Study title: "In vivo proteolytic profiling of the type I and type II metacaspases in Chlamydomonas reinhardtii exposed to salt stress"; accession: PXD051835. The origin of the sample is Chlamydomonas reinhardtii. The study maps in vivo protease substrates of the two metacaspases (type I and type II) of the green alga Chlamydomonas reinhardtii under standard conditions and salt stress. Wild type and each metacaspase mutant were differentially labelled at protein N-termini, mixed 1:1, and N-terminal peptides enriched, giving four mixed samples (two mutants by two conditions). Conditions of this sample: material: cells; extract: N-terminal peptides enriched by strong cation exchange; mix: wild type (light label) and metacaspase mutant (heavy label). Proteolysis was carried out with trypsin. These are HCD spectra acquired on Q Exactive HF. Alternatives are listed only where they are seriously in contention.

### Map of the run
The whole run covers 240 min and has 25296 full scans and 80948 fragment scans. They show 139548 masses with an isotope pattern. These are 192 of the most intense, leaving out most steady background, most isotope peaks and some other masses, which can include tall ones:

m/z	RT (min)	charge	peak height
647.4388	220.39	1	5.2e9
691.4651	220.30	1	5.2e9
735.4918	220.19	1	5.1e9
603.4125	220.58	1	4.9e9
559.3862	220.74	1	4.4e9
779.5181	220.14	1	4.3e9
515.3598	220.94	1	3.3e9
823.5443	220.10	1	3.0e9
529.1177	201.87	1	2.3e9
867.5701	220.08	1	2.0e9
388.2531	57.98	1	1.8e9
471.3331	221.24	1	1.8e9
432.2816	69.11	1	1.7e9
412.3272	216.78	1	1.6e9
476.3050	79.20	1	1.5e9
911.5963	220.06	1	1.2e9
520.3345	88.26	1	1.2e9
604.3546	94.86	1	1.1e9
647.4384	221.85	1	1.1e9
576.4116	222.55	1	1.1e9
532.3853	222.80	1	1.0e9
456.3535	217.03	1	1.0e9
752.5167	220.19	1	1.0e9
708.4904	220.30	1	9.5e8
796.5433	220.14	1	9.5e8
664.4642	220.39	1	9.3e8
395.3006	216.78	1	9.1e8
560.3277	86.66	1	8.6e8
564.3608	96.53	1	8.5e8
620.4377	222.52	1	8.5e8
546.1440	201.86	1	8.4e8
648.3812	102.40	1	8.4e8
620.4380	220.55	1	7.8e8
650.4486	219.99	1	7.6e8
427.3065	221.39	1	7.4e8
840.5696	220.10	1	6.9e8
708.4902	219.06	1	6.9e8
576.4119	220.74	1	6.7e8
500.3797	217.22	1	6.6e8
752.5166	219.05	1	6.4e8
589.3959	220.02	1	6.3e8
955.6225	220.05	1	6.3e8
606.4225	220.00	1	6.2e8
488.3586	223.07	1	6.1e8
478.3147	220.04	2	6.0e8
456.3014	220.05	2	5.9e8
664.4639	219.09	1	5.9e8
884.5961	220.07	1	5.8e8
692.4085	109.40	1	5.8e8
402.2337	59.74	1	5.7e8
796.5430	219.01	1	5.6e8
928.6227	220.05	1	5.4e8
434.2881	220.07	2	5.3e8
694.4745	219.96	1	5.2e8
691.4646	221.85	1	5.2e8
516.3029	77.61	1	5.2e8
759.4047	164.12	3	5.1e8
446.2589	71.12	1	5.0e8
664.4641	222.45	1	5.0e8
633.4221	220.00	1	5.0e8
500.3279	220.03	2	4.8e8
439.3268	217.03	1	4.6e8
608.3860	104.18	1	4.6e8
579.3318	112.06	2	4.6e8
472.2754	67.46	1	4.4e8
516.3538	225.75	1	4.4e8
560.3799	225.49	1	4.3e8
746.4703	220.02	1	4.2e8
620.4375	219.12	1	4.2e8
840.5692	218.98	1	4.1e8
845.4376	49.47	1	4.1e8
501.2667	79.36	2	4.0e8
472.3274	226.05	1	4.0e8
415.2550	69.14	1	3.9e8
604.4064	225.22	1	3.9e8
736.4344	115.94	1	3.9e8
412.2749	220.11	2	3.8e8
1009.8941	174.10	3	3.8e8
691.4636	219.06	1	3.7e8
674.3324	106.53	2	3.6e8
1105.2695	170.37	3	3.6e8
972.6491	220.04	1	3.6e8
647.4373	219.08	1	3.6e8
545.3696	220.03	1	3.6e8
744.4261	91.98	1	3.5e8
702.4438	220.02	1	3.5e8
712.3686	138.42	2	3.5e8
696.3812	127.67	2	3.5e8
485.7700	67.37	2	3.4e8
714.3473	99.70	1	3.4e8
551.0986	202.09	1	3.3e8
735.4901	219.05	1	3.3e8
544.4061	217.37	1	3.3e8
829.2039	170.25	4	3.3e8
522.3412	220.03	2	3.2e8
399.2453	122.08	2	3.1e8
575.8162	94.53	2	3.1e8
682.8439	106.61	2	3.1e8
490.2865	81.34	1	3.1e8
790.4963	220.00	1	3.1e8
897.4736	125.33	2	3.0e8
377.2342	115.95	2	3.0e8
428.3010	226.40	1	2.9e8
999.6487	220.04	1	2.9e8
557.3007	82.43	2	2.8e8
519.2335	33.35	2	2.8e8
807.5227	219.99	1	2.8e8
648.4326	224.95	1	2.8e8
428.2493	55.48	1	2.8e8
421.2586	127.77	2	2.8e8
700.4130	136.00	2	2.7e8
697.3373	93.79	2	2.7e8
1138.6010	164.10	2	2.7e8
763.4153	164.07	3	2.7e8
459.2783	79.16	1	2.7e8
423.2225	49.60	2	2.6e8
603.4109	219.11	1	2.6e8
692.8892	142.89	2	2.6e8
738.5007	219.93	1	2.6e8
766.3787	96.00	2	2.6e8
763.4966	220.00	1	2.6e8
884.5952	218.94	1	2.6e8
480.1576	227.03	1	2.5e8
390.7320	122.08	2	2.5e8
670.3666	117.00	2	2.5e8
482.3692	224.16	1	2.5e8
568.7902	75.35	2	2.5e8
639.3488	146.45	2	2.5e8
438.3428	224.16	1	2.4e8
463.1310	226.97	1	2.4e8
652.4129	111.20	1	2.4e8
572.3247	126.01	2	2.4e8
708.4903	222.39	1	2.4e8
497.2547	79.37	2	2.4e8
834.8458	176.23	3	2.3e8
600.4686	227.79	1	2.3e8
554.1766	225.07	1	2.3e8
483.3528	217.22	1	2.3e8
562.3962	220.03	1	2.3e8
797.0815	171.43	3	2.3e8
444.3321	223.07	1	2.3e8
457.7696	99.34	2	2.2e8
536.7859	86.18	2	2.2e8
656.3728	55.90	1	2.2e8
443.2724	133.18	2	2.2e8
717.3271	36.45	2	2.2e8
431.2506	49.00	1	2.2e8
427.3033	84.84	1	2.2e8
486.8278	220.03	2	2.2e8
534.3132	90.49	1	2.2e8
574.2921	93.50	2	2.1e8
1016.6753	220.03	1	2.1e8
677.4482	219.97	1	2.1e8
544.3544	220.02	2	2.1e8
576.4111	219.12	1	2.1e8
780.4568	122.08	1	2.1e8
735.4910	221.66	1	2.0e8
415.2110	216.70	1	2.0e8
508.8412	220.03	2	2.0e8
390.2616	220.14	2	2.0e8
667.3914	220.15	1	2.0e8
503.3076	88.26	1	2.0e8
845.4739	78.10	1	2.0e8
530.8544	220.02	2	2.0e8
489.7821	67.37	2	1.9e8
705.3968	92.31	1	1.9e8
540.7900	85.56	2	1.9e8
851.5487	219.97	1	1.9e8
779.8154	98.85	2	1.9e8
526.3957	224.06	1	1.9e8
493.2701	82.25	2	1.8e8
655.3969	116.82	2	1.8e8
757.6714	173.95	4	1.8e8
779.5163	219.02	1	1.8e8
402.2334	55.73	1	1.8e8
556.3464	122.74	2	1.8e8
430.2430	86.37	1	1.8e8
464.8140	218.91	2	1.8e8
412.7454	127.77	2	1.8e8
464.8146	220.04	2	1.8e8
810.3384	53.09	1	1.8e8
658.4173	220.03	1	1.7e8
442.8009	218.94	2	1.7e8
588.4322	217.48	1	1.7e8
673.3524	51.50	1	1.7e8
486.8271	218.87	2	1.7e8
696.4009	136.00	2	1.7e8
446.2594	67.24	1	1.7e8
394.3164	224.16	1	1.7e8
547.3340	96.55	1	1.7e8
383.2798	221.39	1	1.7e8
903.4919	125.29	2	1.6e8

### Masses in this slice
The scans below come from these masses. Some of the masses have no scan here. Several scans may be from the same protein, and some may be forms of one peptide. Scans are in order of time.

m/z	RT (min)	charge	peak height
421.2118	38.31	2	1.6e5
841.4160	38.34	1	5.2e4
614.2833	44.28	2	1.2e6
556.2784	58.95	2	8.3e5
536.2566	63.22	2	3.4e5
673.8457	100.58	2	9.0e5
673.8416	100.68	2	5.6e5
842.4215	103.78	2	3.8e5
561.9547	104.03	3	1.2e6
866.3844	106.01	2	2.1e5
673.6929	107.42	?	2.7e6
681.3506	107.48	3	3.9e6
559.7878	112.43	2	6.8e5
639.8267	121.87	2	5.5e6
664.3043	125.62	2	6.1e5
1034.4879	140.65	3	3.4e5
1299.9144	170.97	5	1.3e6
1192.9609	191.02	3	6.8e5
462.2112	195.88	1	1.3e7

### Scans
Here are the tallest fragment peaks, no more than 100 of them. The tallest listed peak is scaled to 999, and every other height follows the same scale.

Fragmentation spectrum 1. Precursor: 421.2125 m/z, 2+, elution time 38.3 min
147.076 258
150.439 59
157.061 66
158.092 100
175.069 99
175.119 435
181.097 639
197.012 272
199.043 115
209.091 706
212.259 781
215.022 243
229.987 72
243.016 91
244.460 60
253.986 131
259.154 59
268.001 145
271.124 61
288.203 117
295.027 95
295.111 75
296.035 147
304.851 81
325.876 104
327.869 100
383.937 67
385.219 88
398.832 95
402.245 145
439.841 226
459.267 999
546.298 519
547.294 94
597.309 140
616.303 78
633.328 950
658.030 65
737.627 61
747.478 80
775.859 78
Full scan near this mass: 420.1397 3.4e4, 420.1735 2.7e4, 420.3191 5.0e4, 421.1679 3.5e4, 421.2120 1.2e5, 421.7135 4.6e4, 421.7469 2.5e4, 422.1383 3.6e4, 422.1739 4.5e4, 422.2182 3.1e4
Candidates: {"[-17.0265]-QPSSGNLR": 0.99}
Protein: Uncharacterized protein (CHLRE_06g275250v5, A0A2K3DNL9)
Assigned peaks: 147.076 -> internal-SS-CO, 157.061 -> internal-SS-H2O, 158.092 -> y_1-NH3, 175.069 -> internal-SS, 175.119 -> y_1, 181.097 -> a_2, 209.091 -> b_2, 288.203 -> y_2, 385.219 -> y_3-NH3, 402.245 -> y_3, 459.267 -> y_4, 546.298 -> y_5, 616.303 -> y_6-NH3, 633.328 -> y_6

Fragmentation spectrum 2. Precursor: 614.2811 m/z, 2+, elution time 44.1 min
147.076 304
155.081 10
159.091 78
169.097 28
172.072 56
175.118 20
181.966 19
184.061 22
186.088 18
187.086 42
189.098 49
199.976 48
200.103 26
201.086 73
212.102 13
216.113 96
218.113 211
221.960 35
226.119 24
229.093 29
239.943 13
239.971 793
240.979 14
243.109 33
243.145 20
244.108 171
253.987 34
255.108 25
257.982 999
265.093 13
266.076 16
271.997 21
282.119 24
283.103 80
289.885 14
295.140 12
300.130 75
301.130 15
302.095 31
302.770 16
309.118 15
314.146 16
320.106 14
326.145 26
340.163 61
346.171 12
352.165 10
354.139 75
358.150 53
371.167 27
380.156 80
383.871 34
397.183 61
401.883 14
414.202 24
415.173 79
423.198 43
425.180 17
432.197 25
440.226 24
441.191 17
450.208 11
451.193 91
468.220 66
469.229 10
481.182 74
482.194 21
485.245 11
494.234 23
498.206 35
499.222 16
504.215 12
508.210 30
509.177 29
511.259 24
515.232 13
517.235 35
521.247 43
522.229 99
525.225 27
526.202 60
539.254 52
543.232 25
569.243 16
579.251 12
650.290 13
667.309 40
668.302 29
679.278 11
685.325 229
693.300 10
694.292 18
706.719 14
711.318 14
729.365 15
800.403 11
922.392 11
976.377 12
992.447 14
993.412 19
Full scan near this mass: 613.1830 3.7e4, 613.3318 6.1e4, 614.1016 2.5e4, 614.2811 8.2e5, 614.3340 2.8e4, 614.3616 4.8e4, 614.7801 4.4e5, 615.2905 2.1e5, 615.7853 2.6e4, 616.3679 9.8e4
Candidates: {"GWNGQPAGNGAAQ": 0.99}
Protein: fructose-bisphosphate aldolase (CHLRE_02g093450v5, A8I9H5)
Assigned peaks: 147.076 -> y_1, 159.091 -> W immonium, 200.103 -> y_2-H2O, 201.086 -> y_2-NH3, 216.113 -> a_2, 218.113 -> y_2, 226.119 -> internal-PAG, 229.093 -> internal-GNG, 243.109 -> internal-AGN, 244.108 -> b_2, 300.130 -> internal-NGQ, 314.146 -> internal-NGAA, 340.163 -> internal-PAGN, 346.171 -> y_4, 358.150 -> b_3, 397.183 -> internal-NGQP, 415.173 -> b_4, 468.220 -> internal-PAGNGA, 515.232 -> a_5, 517.235 -> y_6, 525.225 -> b_5-H2O, 526.202 -> b_5-NH3, 543.232 -> b_5, 668.302 -> y_8-NH3, 685.325 -> y_8, 694.292 -> b_7-NH3, 711.318 -> b_7, 993.412 -> b_11-NH3

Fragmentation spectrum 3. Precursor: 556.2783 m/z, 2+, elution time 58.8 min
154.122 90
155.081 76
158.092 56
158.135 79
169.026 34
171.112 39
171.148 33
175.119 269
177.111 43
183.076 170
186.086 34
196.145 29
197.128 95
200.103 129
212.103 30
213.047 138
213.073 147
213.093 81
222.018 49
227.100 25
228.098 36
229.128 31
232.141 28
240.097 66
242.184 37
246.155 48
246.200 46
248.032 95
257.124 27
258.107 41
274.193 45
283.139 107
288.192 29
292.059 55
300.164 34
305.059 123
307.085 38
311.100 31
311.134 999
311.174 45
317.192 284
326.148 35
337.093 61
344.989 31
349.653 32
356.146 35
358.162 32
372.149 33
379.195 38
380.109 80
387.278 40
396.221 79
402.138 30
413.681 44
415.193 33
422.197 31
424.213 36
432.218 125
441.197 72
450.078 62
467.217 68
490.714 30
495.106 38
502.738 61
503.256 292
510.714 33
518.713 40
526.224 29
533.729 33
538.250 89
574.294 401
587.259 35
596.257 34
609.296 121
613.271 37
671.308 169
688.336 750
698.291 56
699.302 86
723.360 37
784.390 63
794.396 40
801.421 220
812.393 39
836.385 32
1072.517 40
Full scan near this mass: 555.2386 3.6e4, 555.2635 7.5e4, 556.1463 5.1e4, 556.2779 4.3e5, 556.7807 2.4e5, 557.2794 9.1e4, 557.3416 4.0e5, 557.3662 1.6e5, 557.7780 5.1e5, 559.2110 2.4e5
Candidates: {"[-17.0265]-QAQINAADAAR": 0.99}
Protein: Histone-lysine N-methyltransferase, H3 lysine-9 specific SUVH3 (SUVH3, Q5QD03)
Assigned peaks: 155.081 -> a_2, 158.092 -> y_1-NH3, 175.119 -> y_1, 183.076 -> b_2, 186.086 -> internal-NA, 200.103 -> internal-AQ, 229.128 -> y_2-NH3, 246.155 -> y_2, 257.124 -> internal-NAA, 258.107 -> internal-AAD, 283.139 -> a_3, 300.164 -> y_3-NH3, 311.134 -> b_3, 317.192 -> y_3, 372.149 -> internal-NAAD, 415.193 -> y_4-NH3, 432.218 -> y_4, 503.256 -> y_5, 574.294 -> y_6, 609.296 -> b_6, 671.308 -> y_7-NH3, 688.336 -> y_7, 784.390 -> y_8-NH3, 801.421 -> y_8

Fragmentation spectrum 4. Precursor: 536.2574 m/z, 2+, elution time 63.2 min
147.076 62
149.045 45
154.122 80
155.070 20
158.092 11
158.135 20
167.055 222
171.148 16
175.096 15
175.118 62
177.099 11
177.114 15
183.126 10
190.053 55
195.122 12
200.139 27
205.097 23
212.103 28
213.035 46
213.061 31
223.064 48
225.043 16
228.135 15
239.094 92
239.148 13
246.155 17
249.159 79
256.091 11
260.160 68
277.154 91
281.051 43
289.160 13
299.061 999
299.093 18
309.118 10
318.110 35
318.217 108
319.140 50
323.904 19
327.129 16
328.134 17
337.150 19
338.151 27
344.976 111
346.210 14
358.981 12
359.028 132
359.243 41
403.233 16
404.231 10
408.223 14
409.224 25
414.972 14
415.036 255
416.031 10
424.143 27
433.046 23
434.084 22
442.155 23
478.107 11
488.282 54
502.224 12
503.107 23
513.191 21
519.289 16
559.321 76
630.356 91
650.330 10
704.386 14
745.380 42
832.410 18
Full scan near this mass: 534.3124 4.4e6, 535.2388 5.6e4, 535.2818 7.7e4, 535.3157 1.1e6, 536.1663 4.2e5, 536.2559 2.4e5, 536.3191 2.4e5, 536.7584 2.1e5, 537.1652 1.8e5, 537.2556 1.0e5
Candidates: {"[-17.0265]-QGASDAAELAR": 0.90}
Protein: Protein SirB1 N-terminal domain-containing protein (CHLRE_02g100350v5, A0A2K3E289)
Assigned peaks: 158.092 -> y_1-NH3, 175.118 -> y_1, 212.103 -> a_3, 246.155 -> y_2, 309.118 -> b_4-H2O, 327.129 -> b_4, 359.243 -> y_3, 424.143 -> b_5-H2O, 442.155 -> b_5, 488.282 -> y_4, 513.191 -> b_6, 559.321 -> y_5, 630.356 -> y_6, 745.380 -> y_7, 832.410 -> y_8

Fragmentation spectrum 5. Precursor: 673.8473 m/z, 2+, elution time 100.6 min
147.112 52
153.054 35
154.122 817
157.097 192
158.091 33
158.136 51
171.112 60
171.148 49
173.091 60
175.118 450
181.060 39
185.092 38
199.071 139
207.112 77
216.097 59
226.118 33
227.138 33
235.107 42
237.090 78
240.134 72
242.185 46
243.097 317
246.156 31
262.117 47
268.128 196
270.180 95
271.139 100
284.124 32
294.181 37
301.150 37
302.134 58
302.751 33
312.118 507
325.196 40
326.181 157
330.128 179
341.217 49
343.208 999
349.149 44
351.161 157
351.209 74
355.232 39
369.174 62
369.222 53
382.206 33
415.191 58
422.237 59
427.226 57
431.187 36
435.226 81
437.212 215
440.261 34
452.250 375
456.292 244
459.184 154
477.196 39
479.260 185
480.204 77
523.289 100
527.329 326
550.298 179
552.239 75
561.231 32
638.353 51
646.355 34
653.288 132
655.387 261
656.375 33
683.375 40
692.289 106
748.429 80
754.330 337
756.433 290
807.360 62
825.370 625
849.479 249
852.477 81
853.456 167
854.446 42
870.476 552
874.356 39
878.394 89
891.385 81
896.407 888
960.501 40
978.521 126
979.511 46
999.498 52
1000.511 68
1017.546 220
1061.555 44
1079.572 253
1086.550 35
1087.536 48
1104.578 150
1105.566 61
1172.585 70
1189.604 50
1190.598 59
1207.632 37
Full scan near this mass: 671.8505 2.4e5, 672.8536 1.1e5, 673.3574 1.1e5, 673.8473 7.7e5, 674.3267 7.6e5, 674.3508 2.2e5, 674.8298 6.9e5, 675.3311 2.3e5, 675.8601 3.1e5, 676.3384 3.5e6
Candidates: {"[+42.0106]-AESFNTQALPAR": 0.90}
Protein: Rab-GAP TBC domain-containing protein (CHLRE_10g461400v5, A0A2K3DBX3)
Assigned peaks: 158.091 -> y_1-NH3, 175.118 -> y_1, 207.112 -> internal-SF-CO, 216.097 -> internal-NT, 235.107 -> internal-SF, 243.097 -> b_2, 246.156 -> y_2, 262.117 -> internal-FN, 301.150 -> internal-TQA, 302.134 -> a_3, 312.118 -> b_3-H2O, 325.196 -> y_3-H2O, 326.181 -> y_3-NH3, 330.128 -> b_3, 343.208 -> y_3, 349.149 -> internal-SFN, 415.191 -> internal-NTQA, 427.226 -> y_8-NH3++, 456.292 -> y_4, 459.184 -> b_4-H2O, 477.196 -> b_4, 527.329 -> y_5, 655.387 -> y_6, 692.289 -> b_6, 756.433 -> y_7, 853.456 -> y_8-NH3, 870.476 -> y_8, 874.356 -> b_8-NH3, 891.385 -> b_8, 1000.511 -> y_9-NH3, 1017.546 -> y_9, 1104.578 -> y_10

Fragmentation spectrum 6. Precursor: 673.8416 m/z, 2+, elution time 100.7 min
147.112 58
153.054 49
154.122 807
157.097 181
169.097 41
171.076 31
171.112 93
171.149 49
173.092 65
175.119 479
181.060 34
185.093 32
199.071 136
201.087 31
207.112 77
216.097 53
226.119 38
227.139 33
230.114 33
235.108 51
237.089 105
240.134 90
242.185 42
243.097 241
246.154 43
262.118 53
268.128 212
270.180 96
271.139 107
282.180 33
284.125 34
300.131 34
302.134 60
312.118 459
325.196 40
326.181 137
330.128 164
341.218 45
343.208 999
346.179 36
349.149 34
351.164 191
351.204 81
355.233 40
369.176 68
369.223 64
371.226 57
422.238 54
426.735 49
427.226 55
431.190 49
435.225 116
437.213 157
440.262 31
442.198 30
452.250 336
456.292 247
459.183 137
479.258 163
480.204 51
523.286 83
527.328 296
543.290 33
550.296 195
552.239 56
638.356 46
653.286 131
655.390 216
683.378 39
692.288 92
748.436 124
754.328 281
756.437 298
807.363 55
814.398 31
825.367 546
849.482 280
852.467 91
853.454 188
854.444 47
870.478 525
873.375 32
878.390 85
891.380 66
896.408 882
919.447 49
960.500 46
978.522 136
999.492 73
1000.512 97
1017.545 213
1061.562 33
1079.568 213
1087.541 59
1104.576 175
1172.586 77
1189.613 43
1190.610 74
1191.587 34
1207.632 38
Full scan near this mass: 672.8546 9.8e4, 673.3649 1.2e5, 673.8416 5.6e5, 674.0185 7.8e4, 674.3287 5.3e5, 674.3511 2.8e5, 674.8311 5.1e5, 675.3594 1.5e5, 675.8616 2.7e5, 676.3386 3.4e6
Same precursor as scan 5 and at about the same time. Shared peaks include scan 5's y_3, y_4, y_5, y_6, y_7, y_8, y_9 and y_10.
Candidates: {"[+42.0106]-AESFNTQALPAR": 0.99}
Protein: Rab-GAP TBC domain-containing protein (CHLRE_10g461400v5, A0A2K3DBX3)
Assigned peaks: 169.097 -> internal-PA, 175.119 -> y_1, 207.112 -> internal-SF-CO, 216.097 -> internal-NT, 230.114 -> internal-TQ, 235.108 -> internal-SF, 243.097 -> b_2, 246.154 -> y_2, 262.118 -> internal-FN, 282.180 -> internal-ALP, 302.134 -> a_3, 312.118 -> b_3-H2O, 325.196 -> y_3-H2O, 326.181 -> y_3-NH3, 330.128 -> b_3, 343.208 -> y_3, 349.149 -> internal-SFN, 426.735 -> y_8-H2O++, 427.226 -> y_8-NH3++, 456.292 -> y_4, 459.183 -> b_4-H2O, 527.328 -> y_5, 638.356 -> y_6-NH3, 655.390 -> y_6, 692.288 -> b_6, 756.437 -> y_7, 852.467 -> y_8-H2O, 853.454 -> y_8-NH3, 870.478 -> y_8, 873.375 -> b_8-H2O, 891.380 -> b_8, 1000.512 -> y_9-NH3, 1017.545 -> y_9, 1087.541 -> y_10-NH3, 1104.576 -> y_10

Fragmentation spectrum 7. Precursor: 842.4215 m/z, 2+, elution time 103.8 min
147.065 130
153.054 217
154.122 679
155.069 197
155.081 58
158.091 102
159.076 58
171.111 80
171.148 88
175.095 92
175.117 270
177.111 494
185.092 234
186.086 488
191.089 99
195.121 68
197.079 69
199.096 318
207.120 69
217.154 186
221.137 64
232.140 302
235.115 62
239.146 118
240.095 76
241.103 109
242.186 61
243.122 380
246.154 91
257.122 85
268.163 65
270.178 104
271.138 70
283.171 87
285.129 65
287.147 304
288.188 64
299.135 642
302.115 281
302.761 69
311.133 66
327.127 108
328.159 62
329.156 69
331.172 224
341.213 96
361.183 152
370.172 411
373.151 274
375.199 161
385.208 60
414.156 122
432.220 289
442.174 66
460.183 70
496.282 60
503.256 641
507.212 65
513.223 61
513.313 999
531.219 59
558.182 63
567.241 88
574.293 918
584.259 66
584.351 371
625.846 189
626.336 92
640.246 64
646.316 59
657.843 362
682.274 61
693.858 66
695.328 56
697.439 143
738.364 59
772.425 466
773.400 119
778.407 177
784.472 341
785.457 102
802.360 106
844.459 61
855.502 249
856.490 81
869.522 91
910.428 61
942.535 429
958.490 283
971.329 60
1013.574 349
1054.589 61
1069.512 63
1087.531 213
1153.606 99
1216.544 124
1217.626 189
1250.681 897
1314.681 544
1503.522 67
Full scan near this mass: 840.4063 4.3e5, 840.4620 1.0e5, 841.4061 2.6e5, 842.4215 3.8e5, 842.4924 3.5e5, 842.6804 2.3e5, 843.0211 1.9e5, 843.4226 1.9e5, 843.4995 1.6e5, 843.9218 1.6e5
Candidates: {"[+42.0106]-AANAPGM[+15.9949]ASASLAPGLAR": 0.99}
Protein: Conserved oligomeric Golgi complex subunit 6 (CHLRE_13g587750v5, A0A2K3D0V0)
Assigned peaks: 158.091 -> y_1-NH3, 175.117 -> y_1, 185.092 -> b_2, 246.154 -> y_2, 257.122 -> internal-ANA, 268.163 -> internal-PGL, 271.138 -> a_3, 299.135 -> b_3, 302.115 -> internal-PGM[+15.9949], 370.172 -> b_4, 373.151 -> internal-APGM[+15.9949], 460.183 -> internal-PGM[+15.9949]AS, 496.282 -> y_5-NH3, 513.313 -> y_5, 531.219 -> internal-PGM[+15.9949]ASA, 584.351 -> y_6, 625.846 -> y_14-CH4SO++, 657.843 -> y_14++, 697.439 -> y_7, 784.472 -> y_8, 855.502 -> y_9, 942.535 -> y_10, 1013.574 -> y_11, 1217.626 -> y_13, 1250.681 -> y_14-CH4SO, 1314.681 -> y_14

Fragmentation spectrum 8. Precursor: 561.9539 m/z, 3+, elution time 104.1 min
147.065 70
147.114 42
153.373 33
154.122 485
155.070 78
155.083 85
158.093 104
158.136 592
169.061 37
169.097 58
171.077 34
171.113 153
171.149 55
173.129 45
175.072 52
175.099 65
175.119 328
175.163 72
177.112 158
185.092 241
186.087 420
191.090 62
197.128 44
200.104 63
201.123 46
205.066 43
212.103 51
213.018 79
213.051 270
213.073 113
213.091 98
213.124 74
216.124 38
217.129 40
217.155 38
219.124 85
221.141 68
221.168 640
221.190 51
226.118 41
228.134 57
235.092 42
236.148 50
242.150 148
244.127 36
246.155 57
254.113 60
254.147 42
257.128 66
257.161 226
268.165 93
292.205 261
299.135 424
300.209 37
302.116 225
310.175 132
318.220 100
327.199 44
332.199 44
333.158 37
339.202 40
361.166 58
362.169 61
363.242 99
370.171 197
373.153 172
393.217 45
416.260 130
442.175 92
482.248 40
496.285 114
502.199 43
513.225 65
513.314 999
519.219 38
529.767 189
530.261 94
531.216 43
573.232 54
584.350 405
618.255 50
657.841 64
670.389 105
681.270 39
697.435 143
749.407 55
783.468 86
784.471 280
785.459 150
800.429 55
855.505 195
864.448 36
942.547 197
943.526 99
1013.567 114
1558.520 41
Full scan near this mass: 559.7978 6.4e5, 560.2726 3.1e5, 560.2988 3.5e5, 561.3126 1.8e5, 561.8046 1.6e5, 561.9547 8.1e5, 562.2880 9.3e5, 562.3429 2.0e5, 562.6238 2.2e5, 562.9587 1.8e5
Same neutral mass as scan 7, in a different charge state and at about the same time. Shared peaks include scan 7's y_5, y_6, y_7, y_8, y_9, y_10, y_11 and y_14++.
Candidates: {"[+42.0106]-AANAPGM[+15.9949]ASASLAPGLAR": 0.98}
Protein: Conserved oligomeric Golgi complex subunit 6 (CHLRE_13g587750v5, A0A2K3D0V0)
Assigned peaks: 158.093 -> y_1-NH3, 175.119 -> y_1, 185.092 -> b_2, 226.118 -> internal-APG, 242.150 -> internal-GLA, 246.155 -> y_2, 257.161 -> y_5++, 268.165 -> internal-PGL, 299.135 -> b_3, 302.116 -> internal-PGM[+15.9949], 339.202 -> internal-LAPG, 370.171 -> b_4, 373.153 -> internal-APGM[+15.9949], 416.260 -> y_4, 496.285 -> y_5-NH3, 513.314 -> y_5, 584.350 -> y_6, 657.841 -> y_14++, 697.435 -> y_7, 784.471 -> y_8, 855.505 -> y_9, 942.547 -> y_10, 1013.567 -> y_11

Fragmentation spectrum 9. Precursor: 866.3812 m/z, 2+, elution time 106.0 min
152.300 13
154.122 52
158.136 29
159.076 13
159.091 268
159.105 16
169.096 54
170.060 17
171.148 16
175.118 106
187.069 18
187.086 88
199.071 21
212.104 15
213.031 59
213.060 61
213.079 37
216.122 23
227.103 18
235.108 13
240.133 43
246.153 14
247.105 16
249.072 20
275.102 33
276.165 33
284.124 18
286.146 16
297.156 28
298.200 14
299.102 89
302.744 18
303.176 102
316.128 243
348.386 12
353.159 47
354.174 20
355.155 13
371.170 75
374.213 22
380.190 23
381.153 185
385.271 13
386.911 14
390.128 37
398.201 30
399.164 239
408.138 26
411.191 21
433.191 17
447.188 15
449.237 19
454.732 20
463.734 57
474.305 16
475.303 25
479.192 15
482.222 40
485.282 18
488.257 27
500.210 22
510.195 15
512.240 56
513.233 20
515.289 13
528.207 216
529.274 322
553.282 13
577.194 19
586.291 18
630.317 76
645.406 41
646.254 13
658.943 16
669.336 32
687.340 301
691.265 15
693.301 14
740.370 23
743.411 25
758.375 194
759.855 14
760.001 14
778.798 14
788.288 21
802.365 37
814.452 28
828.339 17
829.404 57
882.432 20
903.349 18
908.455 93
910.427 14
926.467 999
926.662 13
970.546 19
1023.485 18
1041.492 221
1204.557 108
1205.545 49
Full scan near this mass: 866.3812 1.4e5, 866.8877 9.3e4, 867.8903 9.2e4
Candidates: {"[-17.0265]-QTWEYDPAAGTPEQR": 0.99}
Protein: Terpene cyclase/mutase family member (CHLRE_01g011100v5, A0A2K3E5J2)
Assigned peaks: 159.076 -> internal-GT, 159.091 -> W immonium, 169.096 -> internal-PA, 175.118 -> y_1, 227.103 -> internal-PE, 240.133 -> internal-PAA, 284.124 -> internal-DPA, 286.146 -> y_2-NH3, 297.156 -> internal-PAAG, 303.176 -> y_2, 316.128 -> internal-WE, 371.170 -> a_3, 381.153 -> b_3-H2O, 390.128 -> internal-EYD-H2O, 398.201 -> internal-PAAGT, 399.164 -> b_3, 408.138 -> internal-EYD, 447.188 -> internal-YDPA, 454.732 -> y_9-H2O++, 463.734 -> y_9++, 479.192 -> internal-WEY, 500.210 -> a_4, 510.195 -> b_4-H2O, 512.240 -> y_4-NH3, 528.207 -> b_4, 529.274 -> y_4, 630.317 -> y_5, 687.340 -> y_6, 691.265 -> b_5, 740.370 -> y_7-H2O, 758.375 -> y_7, 788.288 -> b_6-H2O, 903.349 -> b_7, 908.455 -> y_9-H2O, 926.467 -> y_9, 1023.485 -> y_10-H2O, 1041.492 -> y_10, 1204.557 -> y_11

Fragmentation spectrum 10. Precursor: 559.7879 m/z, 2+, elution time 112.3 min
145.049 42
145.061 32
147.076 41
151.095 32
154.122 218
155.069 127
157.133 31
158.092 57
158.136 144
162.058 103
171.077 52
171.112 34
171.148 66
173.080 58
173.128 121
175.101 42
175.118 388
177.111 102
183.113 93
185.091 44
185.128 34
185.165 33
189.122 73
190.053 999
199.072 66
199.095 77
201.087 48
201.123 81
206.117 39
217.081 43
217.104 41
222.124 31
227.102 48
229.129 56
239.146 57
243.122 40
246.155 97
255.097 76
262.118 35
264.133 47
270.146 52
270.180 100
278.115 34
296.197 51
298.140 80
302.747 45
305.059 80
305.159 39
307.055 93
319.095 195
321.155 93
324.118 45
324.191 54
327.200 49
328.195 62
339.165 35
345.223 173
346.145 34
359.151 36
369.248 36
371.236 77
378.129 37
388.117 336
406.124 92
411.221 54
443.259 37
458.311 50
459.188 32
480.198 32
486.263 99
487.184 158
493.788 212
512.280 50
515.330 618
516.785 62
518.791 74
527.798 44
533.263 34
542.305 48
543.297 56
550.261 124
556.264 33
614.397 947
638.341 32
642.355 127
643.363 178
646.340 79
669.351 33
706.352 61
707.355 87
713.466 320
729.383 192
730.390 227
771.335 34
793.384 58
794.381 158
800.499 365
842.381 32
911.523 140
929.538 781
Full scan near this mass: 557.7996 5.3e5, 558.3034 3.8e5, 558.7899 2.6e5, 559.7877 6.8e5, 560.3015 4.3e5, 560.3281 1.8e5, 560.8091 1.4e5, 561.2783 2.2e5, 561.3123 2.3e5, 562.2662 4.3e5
Candidates: {"[+42.0106]-M[+15.9949]ESVVGIVAR": 0.90}
Protein: Nonsense-mediated mRNA decay factor SMG8 (CHLRE_07g347700v5, A0A2K3DL25)
Assigned peaks: 158.092 -> y_1-NH3, 162.058 -> a_1, 171.112 -> internal-GI, 175.118 -> y_1, 190.053 -> b_1, 199.072 -> internal-ES-H2O, 217.081 -> internal-ES, 229.129 -> y_2-NH3, 246.155 -> y_2, 255.097 -> b_2-CH4SO, 270.180 -> internal-VGI, 319.095 -> b_2, 328.195 -> y_3-NH3, 345.223 -> y_3, 369.248 -> internal-VVGI, 378.129 -> a_3, 388.117 -> b_3-H2O, 406.124 -> b_3, 458.311 -> y_4, 487.184 -> b_4-H2O, 515.330 -> y_5, 527.798 -> prec-CH4SO++, 614.397 -> y_6, 713.466 -> y_7, 800.499 -> y_8, 911.523 -> y_9-H2O, 929.538 -> y_9

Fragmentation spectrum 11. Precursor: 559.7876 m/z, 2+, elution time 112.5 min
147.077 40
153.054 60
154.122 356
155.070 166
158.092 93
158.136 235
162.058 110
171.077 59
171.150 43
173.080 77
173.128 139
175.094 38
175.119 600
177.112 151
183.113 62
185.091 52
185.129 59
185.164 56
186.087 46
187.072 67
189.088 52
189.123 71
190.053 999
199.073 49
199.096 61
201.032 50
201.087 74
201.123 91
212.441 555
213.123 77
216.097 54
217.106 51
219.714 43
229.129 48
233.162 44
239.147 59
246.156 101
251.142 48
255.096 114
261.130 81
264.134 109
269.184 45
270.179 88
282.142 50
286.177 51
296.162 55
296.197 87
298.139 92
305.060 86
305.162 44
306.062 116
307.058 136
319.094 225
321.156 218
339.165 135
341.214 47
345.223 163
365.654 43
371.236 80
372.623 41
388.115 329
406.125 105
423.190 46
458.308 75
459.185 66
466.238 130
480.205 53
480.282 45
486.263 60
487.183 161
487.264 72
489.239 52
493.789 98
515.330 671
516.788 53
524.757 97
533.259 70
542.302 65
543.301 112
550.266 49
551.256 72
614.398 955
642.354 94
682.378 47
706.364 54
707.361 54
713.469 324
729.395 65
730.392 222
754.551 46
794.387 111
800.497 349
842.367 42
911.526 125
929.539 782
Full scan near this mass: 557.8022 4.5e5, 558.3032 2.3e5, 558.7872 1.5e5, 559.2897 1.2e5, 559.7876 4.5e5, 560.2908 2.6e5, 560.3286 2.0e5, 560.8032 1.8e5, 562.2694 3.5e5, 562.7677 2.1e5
Same precursor as scan 10 and at about the same time. Recurring here: that scan's y_2, y_3, y_4, y_5, y_6, y_7, y_8 and y_9.
Candidates: {"[+42.0106]-M[+15.9949]ESVVGIVAR": 0.90}
Protein: Nonsense-mediated mRNA decay factor SMG8 (CHLRE_07g347700v5, A0A2K3DL25)
Assigned peaks: 158.092 -> y_1-NH3, 162.058 -> a_1, 175.119 -> y_1, 190.053 -> b_1, 229.129 -> y_2-NH3, 246.156 -> y_2, 255.096 -> b_2-CH4SO, 270.179 -> internal-VGI, 286.177 -> internal-SVV, 319.094 -> b_2, 345.223 -> y_3, 388.115 -> b_3-H2O, 406.125 -> b_3, 458.308 -> y_4, 487.183 -> b_4-H2O, 515.330 -> y_5, 614.398 -> y_6, 713.469 -> y_7, 800.497 -> y_8, 911.526 -> y_9-H2O, 929.539 -> y_9

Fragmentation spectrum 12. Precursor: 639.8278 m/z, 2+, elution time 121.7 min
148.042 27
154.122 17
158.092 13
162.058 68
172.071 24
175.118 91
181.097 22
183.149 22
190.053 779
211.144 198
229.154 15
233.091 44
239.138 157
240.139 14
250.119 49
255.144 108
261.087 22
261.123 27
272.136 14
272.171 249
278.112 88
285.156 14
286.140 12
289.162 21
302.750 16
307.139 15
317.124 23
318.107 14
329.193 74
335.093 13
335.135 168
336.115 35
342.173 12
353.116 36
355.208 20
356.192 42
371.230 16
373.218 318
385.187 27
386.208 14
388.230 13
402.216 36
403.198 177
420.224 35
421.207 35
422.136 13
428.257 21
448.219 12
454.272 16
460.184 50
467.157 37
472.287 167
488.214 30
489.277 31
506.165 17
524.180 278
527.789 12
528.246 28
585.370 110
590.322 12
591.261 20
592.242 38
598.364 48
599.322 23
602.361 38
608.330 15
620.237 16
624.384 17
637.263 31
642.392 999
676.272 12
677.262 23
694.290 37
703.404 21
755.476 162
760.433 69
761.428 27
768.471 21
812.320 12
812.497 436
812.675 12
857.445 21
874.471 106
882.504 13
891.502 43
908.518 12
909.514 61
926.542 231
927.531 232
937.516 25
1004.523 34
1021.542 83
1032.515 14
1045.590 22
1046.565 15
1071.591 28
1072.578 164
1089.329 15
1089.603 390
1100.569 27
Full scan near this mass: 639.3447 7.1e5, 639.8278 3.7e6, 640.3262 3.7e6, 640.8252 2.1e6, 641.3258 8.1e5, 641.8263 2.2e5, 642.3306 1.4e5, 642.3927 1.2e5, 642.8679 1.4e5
Candidates: {"[+42.0106]-M[+15.9949]YNGIGLVTPR": 0.99}
Protein: Uncharacterized protein (CHLRE_09g409200v5, A0A2K3DFH0)
Assigned peaks: 158.092 -> y_1-NH3, 162.058 -> a_1, 172.071 -> internal-NG, 175.118 -> y_1, 190.053 -> b_1, 250.119 -> internal-YN-CO, 255.144 -> y_2-NH3, 272.171 -> y_2, 278.112 -> internal-YN, 285.156 -> internal-NGI, 335.135 -> internal-YNG, 353.116 -> b_2, 355.208 -> y_3-H2O, 356.192 -> y_3-NH3, 371.230 -> internal-GLVT, 373.218 -> y_3, 448.219 -> internal-YNGI, 454.272 -> y_4-H2O, 460.184 -> b_4-CH4SO, 467.157 -> b_3, 472.287 -> y_4, 506.165 -> b_4-H2O, 524.180 -> b_4, 585.370 -> y_5, 620.237 -> b_5-NH3, 624.384 -> y_6-H2O, 637.263 -> b_5, 642.392 -> y_6, 676.272 -> b_6-H2O, 677.262 -> b_6-NH3, 694.290 -> b_6, 755.476 -> y_7, 812.497 -> y_8, 909.514 -> y_9-NH3, 926.542 -> y_9, 1071.591 -> y_10-H2O, 1072.578 -> y_10-NH3, 1089.603 -> y_10

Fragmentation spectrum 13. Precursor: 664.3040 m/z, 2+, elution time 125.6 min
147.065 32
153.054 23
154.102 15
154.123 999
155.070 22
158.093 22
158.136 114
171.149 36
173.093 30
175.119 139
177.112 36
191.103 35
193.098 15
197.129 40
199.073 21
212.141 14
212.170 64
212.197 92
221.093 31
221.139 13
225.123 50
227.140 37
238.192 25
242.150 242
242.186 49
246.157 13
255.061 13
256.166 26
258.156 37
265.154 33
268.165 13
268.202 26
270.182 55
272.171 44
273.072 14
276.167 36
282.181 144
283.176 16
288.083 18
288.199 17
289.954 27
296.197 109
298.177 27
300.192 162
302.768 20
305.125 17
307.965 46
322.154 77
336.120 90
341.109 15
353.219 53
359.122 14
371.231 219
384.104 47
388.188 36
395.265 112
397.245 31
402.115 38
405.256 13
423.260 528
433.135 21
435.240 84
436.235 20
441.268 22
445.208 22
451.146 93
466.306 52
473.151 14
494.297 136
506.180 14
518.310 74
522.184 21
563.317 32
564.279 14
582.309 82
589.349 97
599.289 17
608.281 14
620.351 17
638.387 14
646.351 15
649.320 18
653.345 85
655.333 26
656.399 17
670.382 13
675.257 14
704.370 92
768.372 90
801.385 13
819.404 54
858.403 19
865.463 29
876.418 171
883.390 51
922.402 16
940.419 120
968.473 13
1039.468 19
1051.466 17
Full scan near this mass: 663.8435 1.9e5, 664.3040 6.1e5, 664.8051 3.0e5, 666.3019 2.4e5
Candidates: {"[-17.0265]-QIYGDDAFIM[+15.9949]R": 0.99}
Protein: Uncharacterized protein (CHLRE_12g486050v5, A0A2K3D2E9)
Assigned peaks: 158.093 -> y_1-NH3, 175.119 -> y_1, 197.129 -> a_2, 225.123 -> b_2, 258.156 -> y_2-CH4SO, 305.125 -> y_2-NH3, 322.154 -> y_2, 388.188 -> b_3, 435.240 -> y_3, 445.208 -> b_4, 518.310 -> y_4-CH4SO, 582.309 -> y_4, 589.349 -> y_5-CH4SO, 653.345 -> y_5, 675.257 -> b_6, 704.370 -> y_6-CH4SO, 768.372 -> y_6, 819.404 -> y_7-CH4SO, 876.418 -> y_8-CH4SO, 883.390 -> y_7, 922.402 -> y_8-H2O, 940.419 -> y_8

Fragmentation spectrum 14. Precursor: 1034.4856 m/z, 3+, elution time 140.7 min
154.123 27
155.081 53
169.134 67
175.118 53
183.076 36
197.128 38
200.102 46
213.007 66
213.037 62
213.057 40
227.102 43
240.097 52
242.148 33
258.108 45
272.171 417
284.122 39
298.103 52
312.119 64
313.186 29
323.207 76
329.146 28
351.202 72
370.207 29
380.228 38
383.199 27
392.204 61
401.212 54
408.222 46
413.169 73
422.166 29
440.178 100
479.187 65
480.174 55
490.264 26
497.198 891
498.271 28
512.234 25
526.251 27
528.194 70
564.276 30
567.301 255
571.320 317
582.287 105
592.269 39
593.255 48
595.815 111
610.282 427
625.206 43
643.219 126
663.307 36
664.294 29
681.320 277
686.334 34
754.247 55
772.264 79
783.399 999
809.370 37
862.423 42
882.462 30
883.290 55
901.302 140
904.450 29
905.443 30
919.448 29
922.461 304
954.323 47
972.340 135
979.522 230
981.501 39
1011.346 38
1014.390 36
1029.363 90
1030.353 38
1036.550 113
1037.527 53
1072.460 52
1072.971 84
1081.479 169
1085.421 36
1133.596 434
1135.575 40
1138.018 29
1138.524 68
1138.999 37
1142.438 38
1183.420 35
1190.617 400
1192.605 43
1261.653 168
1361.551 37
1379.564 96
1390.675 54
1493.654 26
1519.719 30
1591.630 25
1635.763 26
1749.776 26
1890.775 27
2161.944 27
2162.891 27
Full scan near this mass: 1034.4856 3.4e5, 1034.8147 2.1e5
Candidates: {"QAEQGLAQLPEGEDDEEAGPGPVPDGLEPR picked at isotope +1": 0.40, "QAEQGLAQ[+0.9840]LPEGEDDEEAGPGPVPDGLEPR": 0.20, "QAEQ[+0.9840]GLAQLPEGEDDEEAGPGPVPDGLEPR": 0.20, "Q[+0.9840]AEQGLAQLPEGEDDEEAGPGPVPDGLEPR": 0.15}
The 1 Da shift has two readings: isotope or deamidation.
Protein: Bystin (CHLRE_01g063267v5, A0A2K3E8G9)
Assigned peaks (best match): 155.081 -> internal-GP, 169.134 -> internal-PV-CO, 175.118 -> y_1, 183.076 -> b_2-NH3, 197.128 -> internal-PV, 200.102 -> b_2, 227.102 -> internal-PE, 240.097 -> internal-EQ-H2O, 242.148 -> internal-QL, 258.108 -> internal-EQ, 272.171 -> y_2, 284.122 -> internal-PEG, 312.119 -> b_3-NH3, 313.186 -> internal-LAQ, 329.146 -> b_3, 351.202 -> internal-PGPV, 370.207 -> internal-QGLA, 383.199 -> y_3-H2O, 392.204 -> y_7++, 401.212 -> y_3, 413.169 -> internal-PEGE, 440.178 -> b_4-NH3, 490.264 -> y_9++, 497.198 -> b_5-NH3, 512.234 -> internal-PDGLE, 528.194 -> internal-PEGED, 567.301 -> y_11++, 571.320 -> y_5, 595.815 -> y_12++, 610.282 -> b_6-NH3, 643.219 -> internal-PEGEDD, 681.320 -> b_7-NH3, 783.399 -> y_7, 809.370 -> b_8-NH3, 882.462 -> y_8, 922.461 -> b_9-NH3, 979.522 -> y_9, 1036.550 -> b_10, 1072.460 -> y_21-H2O++, 1072.971 -> y_21-NH3++, 1081.479 -> y_21++, 1133.596 -> y_11, 1138.018 -> y_22++, 1138.524 -> y_22++ iso1, 1190.617 -> y_12, 1261.653 -> y_13, 1390.675 -> y_14, 1519.719 -> y_15, 1749.776 -> y_17, 2161.944 -> y_21

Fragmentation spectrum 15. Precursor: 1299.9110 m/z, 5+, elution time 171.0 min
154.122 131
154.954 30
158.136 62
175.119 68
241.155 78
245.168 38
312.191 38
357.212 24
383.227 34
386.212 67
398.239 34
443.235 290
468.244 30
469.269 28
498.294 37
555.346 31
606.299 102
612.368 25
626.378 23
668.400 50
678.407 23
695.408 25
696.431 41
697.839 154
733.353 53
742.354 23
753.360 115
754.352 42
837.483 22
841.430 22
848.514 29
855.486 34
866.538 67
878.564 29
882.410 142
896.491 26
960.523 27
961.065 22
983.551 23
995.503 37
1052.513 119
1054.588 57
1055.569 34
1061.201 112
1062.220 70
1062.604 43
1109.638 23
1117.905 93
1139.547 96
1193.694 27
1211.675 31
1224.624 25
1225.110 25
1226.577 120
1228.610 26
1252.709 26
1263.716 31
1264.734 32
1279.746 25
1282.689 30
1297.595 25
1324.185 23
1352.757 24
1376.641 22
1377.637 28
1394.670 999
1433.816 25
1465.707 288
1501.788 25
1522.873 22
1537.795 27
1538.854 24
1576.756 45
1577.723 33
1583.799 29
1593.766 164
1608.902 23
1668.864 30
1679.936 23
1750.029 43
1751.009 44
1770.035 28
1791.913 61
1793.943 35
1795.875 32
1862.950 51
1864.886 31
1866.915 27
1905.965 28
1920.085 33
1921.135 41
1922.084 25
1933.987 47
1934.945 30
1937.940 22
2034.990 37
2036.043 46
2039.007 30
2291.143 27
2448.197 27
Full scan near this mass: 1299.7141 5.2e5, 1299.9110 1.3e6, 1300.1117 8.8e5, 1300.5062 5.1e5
Candidates: none found

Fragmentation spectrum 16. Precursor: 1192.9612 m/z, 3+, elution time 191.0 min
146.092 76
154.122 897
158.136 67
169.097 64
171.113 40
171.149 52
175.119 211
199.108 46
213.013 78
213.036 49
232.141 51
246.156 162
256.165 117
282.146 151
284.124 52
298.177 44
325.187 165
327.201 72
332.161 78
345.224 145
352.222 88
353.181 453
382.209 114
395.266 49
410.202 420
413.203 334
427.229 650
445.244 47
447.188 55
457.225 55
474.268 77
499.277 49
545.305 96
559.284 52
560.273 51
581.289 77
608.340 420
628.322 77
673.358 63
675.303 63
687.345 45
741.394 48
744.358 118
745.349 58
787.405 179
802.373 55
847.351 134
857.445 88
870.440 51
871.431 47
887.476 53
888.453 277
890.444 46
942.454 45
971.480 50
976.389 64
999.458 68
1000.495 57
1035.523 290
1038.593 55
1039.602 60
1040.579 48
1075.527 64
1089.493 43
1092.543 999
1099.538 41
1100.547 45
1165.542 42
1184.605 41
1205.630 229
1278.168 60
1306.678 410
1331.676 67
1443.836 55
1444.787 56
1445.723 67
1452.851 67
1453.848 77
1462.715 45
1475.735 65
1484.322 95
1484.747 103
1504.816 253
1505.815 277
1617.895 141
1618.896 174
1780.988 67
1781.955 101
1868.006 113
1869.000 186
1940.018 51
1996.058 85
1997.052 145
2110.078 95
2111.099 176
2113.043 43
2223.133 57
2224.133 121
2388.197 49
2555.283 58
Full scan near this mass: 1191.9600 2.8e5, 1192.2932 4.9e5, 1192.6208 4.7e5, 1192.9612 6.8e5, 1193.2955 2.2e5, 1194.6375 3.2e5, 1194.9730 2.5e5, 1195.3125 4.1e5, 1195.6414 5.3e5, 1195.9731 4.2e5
Candidates: no confident match

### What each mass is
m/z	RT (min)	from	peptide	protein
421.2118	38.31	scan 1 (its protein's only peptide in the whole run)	[-17.0265]-QPSSGNLR	Uncharacterized protein (A0A2K3DNL9) (rests on one peptide)
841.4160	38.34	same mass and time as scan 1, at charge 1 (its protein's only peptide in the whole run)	[-17.0265]-QPSSGNLR	Uncharacterized protein (A0A2K3DNL9) (rests on one peptide)
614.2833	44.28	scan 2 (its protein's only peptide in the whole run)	GWNGQPAGNGAAQ	fructose-bisphosphate aldolase (A8I9H5) (rests on one peptide)
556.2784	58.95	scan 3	[-17.0265]-QAQINAADAAR	SUVH3
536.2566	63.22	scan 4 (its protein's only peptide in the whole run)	[-17.0265]-QGASDAAELAR	Protein SirB1 N-terminal domain-containing protein (A0A2K3E289) (rests on one peptide)
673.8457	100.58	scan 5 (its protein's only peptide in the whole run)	[+42.0106]-AESFNTQALPAR	Rab-GAP TBC domain-containing protein (A0A2K3DBX3) (rests on one peptide)
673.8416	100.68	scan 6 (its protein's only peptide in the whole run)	[+42.0106]-AESFNTQALPAR	Rab-GAP TBC domain-containing protein (A0A2K3DBX3) (rests on one peptide)
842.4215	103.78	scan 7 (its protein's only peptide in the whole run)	[+42.0106]-AANAPGM[+15.9949]ASASLAPGLAR	Conserved oligomeric Golgi complex subunit 6 (A0A2K3D0V0) (rests on one peptide)
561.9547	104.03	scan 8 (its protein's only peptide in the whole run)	[+42.0106]-AANAPGM[+15.9949]ASASLAPGLAR	Conserved oligomeric Golgi complex subunit 6 (A0A2K3D0V0) (rests on one peptide)
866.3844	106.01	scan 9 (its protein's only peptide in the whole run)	[-17.0265]-QTWEYDPAAGTPEQR	Terpene cyclase/mutase family member (A0A2K3E5J2) (rests on one peptide)
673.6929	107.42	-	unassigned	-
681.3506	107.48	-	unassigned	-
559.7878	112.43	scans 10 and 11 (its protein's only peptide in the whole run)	[+42.0106]-M[+15.9949]ESVVGIVAR	Nonsense-mediated mRNA decay factor SMG8 (A0A2K3DL25) (rests on one peptide)
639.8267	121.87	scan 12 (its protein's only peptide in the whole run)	[+42.0106]-M[+15.9949]YNGIGLVTPR	Uncharacterized protein (A0A2K3DFH0) (rests on one peptide)
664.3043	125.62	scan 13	[-17.0265]-QIYGDDAFIM[+15.9949]R	Uncharacterized protein (A0A2K3D2E9)
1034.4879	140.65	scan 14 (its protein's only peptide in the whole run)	QAEQGLAQLPEGEDDEEAGPGPVPDGLEPR picked at isotope +1 (uncertain)	Bystin (A0A2K3E8G9) (rests on one peptide)
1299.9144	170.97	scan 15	unassigned	-
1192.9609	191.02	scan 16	unassigned	-
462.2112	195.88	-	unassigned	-